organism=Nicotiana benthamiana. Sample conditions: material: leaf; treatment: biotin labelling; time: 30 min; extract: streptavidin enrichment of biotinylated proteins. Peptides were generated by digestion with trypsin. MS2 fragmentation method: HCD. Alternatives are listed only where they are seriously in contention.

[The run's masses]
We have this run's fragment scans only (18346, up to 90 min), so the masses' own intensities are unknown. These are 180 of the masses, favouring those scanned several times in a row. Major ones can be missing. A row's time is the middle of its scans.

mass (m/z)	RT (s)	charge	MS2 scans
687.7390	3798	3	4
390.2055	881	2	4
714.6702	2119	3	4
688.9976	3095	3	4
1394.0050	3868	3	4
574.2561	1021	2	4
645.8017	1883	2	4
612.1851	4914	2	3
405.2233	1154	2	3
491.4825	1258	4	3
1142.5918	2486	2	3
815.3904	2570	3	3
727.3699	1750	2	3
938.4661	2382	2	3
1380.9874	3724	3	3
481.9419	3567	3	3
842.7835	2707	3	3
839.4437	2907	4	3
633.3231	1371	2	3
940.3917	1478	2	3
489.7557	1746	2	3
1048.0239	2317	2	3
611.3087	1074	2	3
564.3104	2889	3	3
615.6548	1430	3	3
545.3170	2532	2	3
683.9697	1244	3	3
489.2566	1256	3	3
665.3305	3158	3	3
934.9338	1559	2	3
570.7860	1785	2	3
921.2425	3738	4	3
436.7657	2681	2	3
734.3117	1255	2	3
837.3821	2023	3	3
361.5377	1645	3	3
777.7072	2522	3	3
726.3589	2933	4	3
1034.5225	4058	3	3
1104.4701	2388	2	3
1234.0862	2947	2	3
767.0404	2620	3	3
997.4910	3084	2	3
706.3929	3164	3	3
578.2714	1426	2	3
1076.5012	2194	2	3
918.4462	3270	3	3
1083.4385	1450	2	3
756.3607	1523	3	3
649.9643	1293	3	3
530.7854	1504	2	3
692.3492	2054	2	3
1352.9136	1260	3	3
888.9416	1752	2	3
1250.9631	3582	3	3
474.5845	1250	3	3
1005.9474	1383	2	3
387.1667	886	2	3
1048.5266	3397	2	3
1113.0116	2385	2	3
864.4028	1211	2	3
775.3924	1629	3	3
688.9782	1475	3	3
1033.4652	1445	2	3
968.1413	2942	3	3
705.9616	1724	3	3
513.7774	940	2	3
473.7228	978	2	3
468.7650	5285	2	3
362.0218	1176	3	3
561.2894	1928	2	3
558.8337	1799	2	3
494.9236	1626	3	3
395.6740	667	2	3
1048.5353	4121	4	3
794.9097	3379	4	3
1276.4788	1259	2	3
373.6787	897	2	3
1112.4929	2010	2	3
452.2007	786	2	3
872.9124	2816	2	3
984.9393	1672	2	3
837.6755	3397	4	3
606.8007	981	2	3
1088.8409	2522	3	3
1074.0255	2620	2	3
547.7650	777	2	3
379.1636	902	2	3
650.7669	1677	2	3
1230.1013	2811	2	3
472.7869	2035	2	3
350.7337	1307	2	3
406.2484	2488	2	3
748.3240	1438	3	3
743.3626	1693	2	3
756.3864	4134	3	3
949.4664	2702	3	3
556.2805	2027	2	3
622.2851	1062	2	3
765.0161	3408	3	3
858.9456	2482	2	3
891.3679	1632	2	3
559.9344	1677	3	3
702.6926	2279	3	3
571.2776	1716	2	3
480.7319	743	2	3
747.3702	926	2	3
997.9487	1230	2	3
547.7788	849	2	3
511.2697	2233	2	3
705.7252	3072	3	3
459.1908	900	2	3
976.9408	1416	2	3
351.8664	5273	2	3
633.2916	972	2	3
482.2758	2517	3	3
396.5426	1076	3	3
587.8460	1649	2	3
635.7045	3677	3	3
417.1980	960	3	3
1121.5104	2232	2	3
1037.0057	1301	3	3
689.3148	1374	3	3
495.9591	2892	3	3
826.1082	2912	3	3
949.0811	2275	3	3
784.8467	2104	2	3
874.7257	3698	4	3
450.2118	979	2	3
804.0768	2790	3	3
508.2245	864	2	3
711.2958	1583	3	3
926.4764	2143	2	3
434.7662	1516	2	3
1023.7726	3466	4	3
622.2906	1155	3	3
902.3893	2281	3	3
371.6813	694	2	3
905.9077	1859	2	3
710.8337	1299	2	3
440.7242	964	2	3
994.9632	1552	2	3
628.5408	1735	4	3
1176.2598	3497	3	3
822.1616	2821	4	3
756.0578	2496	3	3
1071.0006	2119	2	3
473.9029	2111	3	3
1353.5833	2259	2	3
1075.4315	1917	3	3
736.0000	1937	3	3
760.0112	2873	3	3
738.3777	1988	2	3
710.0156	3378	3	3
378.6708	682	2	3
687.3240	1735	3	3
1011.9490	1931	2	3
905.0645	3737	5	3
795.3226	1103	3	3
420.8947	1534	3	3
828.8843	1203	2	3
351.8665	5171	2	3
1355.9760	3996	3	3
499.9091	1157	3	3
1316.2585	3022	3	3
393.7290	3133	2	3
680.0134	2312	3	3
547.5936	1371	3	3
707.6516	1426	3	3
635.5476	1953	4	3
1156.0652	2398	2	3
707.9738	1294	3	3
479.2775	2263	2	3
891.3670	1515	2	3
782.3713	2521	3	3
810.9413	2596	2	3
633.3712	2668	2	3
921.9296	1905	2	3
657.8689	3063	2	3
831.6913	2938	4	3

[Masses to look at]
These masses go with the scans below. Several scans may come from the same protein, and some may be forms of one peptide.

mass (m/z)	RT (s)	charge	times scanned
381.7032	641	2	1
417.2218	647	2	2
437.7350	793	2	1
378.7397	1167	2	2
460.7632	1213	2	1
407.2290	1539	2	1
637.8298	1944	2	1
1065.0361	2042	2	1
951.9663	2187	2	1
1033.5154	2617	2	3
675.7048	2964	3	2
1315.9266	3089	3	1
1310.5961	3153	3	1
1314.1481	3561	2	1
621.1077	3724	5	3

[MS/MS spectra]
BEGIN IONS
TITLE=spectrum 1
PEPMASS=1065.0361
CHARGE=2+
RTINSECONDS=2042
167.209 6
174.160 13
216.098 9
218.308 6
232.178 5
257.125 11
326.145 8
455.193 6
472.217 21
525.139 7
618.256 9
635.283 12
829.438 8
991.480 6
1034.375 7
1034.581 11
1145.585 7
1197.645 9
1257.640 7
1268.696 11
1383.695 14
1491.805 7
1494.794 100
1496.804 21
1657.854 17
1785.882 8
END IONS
ID: NTQQYPEAYTYNGIVIVR [90%]
Peak annotations: 1494.794 y13, 472.217 b4, 1657.854 y14, 635.283 b5, 1268.696 y11, 257.125 internal QQ, 1034.581 y9, 618.256 b5-NH3, 1197.645 y10, 216.098 b2, 1785.882 y15, 829.438 y14++, 326.145 b3-H2O, 455.193 b4-NH3

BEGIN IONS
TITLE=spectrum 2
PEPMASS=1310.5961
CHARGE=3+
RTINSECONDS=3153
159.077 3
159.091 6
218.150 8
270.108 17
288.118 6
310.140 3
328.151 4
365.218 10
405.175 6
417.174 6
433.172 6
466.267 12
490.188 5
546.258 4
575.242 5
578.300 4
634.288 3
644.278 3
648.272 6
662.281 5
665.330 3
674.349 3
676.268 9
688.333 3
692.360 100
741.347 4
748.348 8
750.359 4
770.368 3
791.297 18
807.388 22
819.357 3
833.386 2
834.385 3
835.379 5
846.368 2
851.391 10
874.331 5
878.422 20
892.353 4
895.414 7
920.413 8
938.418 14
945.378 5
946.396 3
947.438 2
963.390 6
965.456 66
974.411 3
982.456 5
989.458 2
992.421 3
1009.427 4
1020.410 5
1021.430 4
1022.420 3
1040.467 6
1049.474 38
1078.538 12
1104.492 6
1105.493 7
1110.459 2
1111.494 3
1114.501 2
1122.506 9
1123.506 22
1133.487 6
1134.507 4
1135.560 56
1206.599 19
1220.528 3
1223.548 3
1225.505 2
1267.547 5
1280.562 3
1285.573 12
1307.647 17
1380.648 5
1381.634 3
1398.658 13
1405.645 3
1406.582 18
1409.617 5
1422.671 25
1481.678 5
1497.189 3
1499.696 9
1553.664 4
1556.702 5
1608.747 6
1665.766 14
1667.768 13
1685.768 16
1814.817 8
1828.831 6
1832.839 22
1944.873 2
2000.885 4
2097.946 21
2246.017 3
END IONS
ID: YLGPFSGESPSYLTGEFPGDYGWDTAGLSADPETFAK [99%]
Peak annotations: 692.360 y6, 965.456 y9, 1135.560 y11, 1049.474 y20++, 1422.671 y14, 807.388 y7, 1832.839 b17, 2097.946 y20, 878.422 y8, 1206.599 y12, 1307.647 y13, 270.108 internal PGD, 1685.768 b16, 1665.766 y16, 938.418 b9, 1667.768 b16-H2O, 1398.658 b13, 1078.538 y10, 1285.573 b12, 466.267 y4, 365.218 y3, 851.391 b8, 1122.506 b11, 1499.696 b14, 676.268 internal PGDYGW, 1814.817 b17-H2O, 218.150 y2, 920.413 b9-H2O, 1105.493 b11-H2O 13C, 1608.747 y15, 1828.831 y17, 159.091 imm W, 1104.492 b11-H2O, 1040.467 y20-H2O++, 417.174 internal FPGD, 288.118 internal TGE, 433.172 internal PGDY, 1267.547 b12-H2O, 1380.648 b13-H2O, 1481.678 b14-H2O, 328.151 internal PET, 2000.885 y19, 546.258 internal PETFA, 578.300 b5, 665.330 b6, 310.140 internal PET-H2O, 1405.645 y14-NH3, 674.349 y6-H2O, 159.077 internal TG, 947.438 y9-H2O, 1114.501 y21-NH3++, 833.386 y16++

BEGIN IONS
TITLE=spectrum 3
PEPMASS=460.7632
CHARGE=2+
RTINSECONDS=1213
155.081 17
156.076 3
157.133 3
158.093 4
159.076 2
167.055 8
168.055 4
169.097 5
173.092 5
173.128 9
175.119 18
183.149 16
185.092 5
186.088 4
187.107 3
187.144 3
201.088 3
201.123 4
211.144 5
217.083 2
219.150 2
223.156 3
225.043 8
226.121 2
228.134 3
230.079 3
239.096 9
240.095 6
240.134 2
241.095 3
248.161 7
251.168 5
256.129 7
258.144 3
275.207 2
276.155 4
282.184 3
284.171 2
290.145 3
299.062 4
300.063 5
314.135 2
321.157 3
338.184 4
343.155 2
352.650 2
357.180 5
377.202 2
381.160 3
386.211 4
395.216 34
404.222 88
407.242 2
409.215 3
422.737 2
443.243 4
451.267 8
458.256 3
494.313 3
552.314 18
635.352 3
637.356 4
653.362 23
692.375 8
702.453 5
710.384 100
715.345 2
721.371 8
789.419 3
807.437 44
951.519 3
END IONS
ID: LPGTTIYR [99%]
Peak annotations: 710.384 y6, 404.222 y7++, 807.437 y7, 395.216 y7-H2O++, 653.362 y5, 552.314 y4, 175.119 y1, 155.081 internal PG, 183.149 a2, 692.375 y6-H2O, 451.267 y3, 256.129 internal PGT, 211.144 b2, 357.180 internal PGTT, 338.184 y2, 158.093 y1-NH3, 635.352 y5-H2O, 321.157 y2-NH3, 789.419 y7-H2O, 159.076 internal GT

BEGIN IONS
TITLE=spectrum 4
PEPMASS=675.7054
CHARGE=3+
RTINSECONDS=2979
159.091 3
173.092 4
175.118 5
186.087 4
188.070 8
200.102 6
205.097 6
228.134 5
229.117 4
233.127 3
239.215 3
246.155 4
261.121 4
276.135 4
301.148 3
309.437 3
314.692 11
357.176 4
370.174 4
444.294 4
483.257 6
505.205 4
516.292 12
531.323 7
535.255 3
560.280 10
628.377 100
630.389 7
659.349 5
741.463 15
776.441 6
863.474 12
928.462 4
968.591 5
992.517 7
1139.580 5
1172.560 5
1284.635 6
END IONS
ID: TAQSIAQEVENLIPSGLVR [99%]
Peak annotations: 628.377 y6, 741.463 y7, 314.692 y6++, 531.323 y5, 200.102 internal AQ, 483.257 b5-H2O, 1284.635 b12, 968.591 y9, 175.118 y1, 228.134 internal NL, 928.462 b9, 357.176 internal QEV, 173.092 b2, 370.174 b4-H2O, 229.117 internal EV, 444.294 y4, 301.148 b3

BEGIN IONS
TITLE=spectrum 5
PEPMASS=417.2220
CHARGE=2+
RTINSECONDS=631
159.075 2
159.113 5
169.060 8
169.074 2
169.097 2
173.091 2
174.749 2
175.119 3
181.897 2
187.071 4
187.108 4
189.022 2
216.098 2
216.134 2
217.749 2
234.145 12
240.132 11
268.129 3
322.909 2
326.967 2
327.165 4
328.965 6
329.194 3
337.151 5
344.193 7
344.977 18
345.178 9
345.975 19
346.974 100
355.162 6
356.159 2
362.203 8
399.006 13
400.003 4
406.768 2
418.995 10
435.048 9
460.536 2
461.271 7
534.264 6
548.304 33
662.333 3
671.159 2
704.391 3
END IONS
ID: EGVSVQSK [99%]
Peak annotations: 548.304 y5, 234.145 y2, 345.178 y3-NH3, 362.203 y3, 169.060 b2-H2O, 344.193 y3-H2O, 461.271 y4, 355.162 b4-H2O, 187.071 b2, 268.129 b3-H2O, 704.391 y7, 216.134 y2-H2O, 159.075 a2

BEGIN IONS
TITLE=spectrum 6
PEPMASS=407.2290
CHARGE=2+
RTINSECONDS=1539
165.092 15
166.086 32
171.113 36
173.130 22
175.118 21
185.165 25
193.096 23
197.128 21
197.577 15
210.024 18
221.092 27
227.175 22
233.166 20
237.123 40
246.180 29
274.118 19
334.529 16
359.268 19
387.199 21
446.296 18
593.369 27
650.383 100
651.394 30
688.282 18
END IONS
ID: YGFSLVK [99%]
Peak annotations: 650.383 y6, 246.180 y2, 221.092 b2, 593.369 y5, 193.096 a2, 359.268 y3, 446.296 y4

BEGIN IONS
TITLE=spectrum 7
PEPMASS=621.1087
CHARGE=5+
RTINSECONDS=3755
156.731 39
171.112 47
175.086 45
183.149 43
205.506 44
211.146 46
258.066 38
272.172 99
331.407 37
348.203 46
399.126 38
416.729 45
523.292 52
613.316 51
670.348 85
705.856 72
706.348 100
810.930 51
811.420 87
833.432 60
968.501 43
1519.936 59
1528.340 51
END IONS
ID: none found

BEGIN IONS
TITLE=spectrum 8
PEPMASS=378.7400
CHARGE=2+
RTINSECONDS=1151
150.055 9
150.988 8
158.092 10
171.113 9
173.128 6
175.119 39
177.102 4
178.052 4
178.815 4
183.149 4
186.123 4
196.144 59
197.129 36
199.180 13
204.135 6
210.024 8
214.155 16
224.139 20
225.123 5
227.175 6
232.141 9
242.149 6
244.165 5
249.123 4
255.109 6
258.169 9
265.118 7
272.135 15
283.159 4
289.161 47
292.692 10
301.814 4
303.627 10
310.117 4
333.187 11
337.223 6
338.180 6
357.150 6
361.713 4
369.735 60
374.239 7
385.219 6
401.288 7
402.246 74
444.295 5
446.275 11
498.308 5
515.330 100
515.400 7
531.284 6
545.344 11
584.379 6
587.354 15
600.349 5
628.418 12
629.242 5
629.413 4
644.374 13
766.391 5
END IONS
ID: QIIIGGR [98%]
Peak annotations: 515.330 y5, 402.246 y4, 369.735 precursor-H2O++, 289.161 y3, 175.119 y1, 224.139 b2-H2O, 214.155 a2, 272.135 y3-NH3, 199.180 internal II-CO, 628.418 y6, 158.092 y1-NH3, 232.141 y2, 171.113 internal IG, 258.169 y5++, 385.219 y4-NH3, 242.149 b2, 227.175 internal II, 337.223 b3-H2O, 225.123 b2-NH3, 498.308 y5-NH3

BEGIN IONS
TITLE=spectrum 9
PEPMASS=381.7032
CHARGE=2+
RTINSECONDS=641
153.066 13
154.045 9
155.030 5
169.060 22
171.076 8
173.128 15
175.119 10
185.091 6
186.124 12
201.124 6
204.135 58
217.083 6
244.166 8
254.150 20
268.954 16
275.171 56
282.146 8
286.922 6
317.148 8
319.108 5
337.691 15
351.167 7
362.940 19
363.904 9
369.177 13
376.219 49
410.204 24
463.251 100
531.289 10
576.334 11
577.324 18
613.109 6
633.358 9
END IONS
ID: EGLSTAGK [99%]
Peak annotations: 463.251 y5, 204.135 y2, 275.171 y3, 376.219 y4, 169.060 b2-H2O, 173.128 internal LS-CO, 369.177 b4-H2O, 186.124 y2-H2O, 576.334 y6, 633.358 y7, 317.148 internal STAG, 282.146 b3-H2O, 201.124 internal LS

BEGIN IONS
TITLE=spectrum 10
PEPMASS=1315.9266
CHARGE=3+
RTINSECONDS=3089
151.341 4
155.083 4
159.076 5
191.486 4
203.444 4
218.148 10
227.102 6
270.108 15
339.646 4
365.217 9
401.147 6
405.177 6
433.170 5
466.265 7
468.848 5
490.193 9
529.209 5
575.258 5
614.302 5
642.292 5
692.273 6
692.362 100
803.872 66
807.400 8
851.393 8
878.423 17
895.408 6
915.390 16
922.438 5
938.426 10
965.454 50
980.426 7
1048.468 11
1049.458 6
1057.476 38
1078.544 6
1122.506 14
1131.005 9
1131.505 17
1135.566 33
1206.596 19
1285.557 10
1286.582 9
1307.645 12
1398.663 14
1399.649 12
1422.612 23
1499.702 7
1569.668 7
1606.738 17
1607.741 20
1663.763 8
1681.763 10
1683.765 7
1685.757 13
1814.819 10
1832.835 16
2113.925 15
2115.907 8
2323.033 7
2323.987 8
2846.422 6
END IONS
Against scan 2, this peptide measures about 15.99 Da heavier. Shared peaks include scan 2's y4, y6, y8, y9, y10, y11, y12 and y13. Shifted by that mass, divided by the ion's charge: that scan's y16 to 1681.763, y20 to 2113.925, y20++ to 1057.476.
ID: YLGPFSGESPSYLTGEFPGDYGW(+15.99)DTAGLSADPETFAK [65%]; or YLGPFSGESPSYLTGEFP(+15.99)GDYGWDTAGLSADPETFAK [5%]
Peak annotations (top candidate): 692.362 y6, 803.872 y15-H2O++, 965.454 y9, 1057.476 y20++, 1135.566 y11, 1607.741 y15-NH3, 1206.596 y12, 878.423 y8, 1606.738 y15-H2O, 1131.505 y21++ 13C, 1832.835 b17, 270.108 internal PGD, 2113.925 y20, 1122.506 b11, 1398.663 b13, 1685.757 b16, 1307.645 y13, 1048.468 y20-H2O++, 1681.763 y16, 218.148 y2, 938.426 b9, 1814.819 b17-H2O, 1285.557 b12, 490.193 internal W(+15.99)DTA, 1131.005 y21++, 365.217 y3, 851.393 b8, 1663.763 y16-H2O, 466.265 y4, 1499.702 b14, 980.426 y18++, 227.102 internal PE, 1078.544 y10, 159.076 internal TG, 433.170 internal PGDY, 155.083 internal GP

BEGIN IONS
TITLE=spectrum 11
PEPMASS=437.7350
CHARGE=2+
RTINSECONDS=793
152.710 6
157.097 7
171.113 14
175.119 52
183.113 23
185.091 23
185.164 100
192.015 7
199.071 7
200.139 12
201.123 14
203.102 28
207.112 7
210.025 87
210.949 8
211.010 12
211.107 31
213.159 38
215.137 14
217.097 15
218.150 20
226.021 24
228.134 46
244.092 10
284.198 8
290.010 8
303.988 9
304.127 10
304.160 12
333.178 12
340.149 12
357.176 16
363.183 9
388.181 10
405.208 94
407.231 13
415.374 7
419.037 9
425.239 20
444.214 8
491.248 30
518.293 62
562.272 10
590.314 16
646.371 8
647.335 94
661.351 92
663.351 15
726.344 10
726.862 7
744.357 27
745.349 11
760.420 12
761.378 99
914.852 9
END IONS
ID: LNEITER [98%]
Peak annotations: 761.378 y6, 405.208 y3, 647.335 y5, 518.293 y4, 175.119 y1, 228.134 b2, 211.107 b2-NH3, 744.357 y6-NH3, 357.176 b3, 215.137 internal IT, 304.160 y2, 200.139 a2, 340.149 b3-NH3, 388.181 y3-NH3, 244.092 internal NE
Probably co-isolated: IVAVGTDAK, 2+, precursor 437.26. Ions: 213.159 b2, 218.150 y2, 284.198 b3, 333.178 y3, 491.248 y5, 590.314 y6, 661.351 y7, 760.420 y8

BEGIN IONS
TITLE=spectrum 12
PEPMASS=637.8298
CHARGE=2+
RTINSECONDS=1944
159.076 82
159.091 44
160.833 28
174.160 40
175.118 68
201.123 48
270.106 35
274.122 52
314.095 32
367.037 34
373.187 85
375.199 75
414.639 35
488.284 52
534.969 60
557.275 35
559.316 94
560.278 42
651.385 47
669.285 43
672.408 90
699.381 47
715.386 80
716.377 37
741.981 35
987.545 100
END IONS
ID: ASESDLLALAER [90%]
Peak annotations: 987.545 y9, 559.316 y5, 672.408 y6, 159.076 b2, 375.199 y3, 175.118 y1, 488.284 y4, 270.106 b3-H2O

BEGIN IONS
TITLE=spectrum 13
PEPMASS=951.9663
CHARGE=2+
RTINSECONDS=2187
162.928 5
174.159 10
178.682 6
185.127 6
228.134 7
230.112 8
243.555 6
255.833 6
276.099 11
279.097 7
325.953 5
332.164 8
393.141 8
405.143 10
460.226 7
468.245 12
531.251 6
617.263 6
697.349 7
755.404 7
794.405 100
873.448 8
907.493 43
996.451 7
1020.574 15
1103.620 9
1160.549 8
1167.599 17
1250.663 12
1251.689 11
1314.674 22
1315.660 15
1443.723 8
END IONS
ID: LAM(+15.99)QEFM(+15.99)ILPTGASSFK [99%]
Peak annotations: 794.405 y8, 907.493 y9, 1314.674 y12, 1167.599 y11, 1020.574 y10, 468.245 y4, 276.099 internal M(+15.99)Q, 405.143 internal M(+15.99)QE, 1443.723 y13, 230.112 internal TGA, 332.164 b3, 996.451 b8, 697.349 y7, 460.226 b4, 185.127 b2

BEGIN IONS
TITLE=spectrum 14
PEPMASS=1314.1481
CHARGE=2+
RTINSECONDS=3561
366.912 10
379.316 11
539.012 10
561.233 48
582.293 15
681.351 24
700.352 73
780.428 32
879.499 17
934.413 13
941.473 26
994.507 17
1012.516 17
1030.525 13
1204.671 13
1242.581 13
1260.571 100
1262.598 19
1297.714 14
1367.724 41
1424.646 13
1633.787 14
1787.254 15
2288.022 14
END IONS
ID: VAGGPLGEVVDPLYPGGSFDPLGLADD [90%]
Peak annotations: 1260.571 y13, 700.352 y7, 561.233 internal PGGSFD, 1367.724 b14, 780.428 b9, 681.351 b8, 994.507 b11, 879.499 b10, 1633.787 y16, 1204.671 b13, 1242.581 y13-H2O

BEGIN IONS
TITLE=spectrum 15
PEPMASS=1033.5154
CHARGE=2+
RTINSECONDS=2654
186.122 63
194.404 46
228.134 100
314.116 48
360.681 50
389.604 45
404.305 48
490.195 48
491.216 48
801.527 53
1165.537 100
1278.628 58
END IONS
ID: NLVSWTSIISGYAMHGMAK [45%]
Peak annotations: 228.134 b2, 1165.537 y11, 1278.628 y12

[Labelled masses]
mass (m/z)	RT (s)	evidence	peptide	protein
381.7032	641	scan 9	EGLSTAGK	Leucine-rich repeat receptor-like serine/threonine-protein kinase At2g14440 (A0A1U7YEU4)
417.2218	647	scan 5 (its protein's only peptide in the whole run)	EGVSVQSK	ribose-5-phosphate isomerase (A0A1U7VT74) (rests on one peptide)
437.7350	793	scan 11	LNEITER	Epidermal growth factor receptor substrate 15-like 1 (A0A1U7YCY5)
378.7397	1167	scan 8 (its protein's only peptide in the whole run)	QIIIGGR	Aldehyde oxidase GLOX (A0A1U7YCQ6) (rests on one peptide)
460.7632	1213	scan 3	LPGTTIYR	Sulfate transporter 4.1, chloroplastic-like (A0A1U7WMG2)
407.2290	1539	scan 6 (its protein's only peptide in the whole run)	YGFSLVK	protein-serine/threonine phosphatase (A0A1U7XKA2) (rests on one peptide)
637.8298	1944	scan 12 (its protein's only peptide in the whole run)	ASESDLLALAER	Xyloglucan glycosyltransferase 4 (A0A1U7X3W0) (rests on one peptide)
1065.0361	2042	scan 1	NTQQYPEAYTYNGIVIVR	Sulfate transporter 4.1, chloroplastic-like (A0A1U7WMG2)
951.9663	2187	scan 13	LAM(+15.99)QEFM(+15.99)ILPTGASSFK	phosphopyruvate hydratase (A0A1U7VQN7)
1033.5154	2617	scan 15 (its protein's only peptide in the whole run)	NLVSWTSIISGYAMHGMAK (only a guess)	Pentatricopeptide repeat-containing protein At1g09220, mitochondrial isoform X1 (A0A1U7WWZ2), if the peptide is right (rests on one peptide)
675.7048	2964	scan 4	TAQSIAQEVENLIPSGLVR	Glycine cleavage system P protein (A0A1S3Z4R3)
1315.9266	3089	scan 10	YLGPFSGESPSYLTGEFPGDYGW(+15.99)DTAGLSADPETFAK (uncertain)	CAB21 (or a close relative), if the peptide is right
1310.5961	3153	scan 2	YLGPFSGESPSYLTGEFPGDYGWDTAGLSADPETFAK	CAB21 (or a close relative)
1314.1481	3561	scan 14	VAGGPLGEVVDPLYPGGSFDPLGLADD	a variant or close relative of CAB21
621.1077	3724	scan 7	unknown	-

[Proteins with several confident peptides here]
- Scans 1 and 3: 2 peptides of Sulfate transporter 4.1, chloroplastic-like (LOC104227828, A0A1U7WMG2, Nicotiana sylvestris). These scans cover residues 511-536 of its 712 residues.
- Scans 2 and 14: 2 peptides of Chlorophyll a-b binding protein 21, chloroplastic (CAB21, P27493, Nicotiana tabacum) or of its close relatives. Scan 10 may belong here too.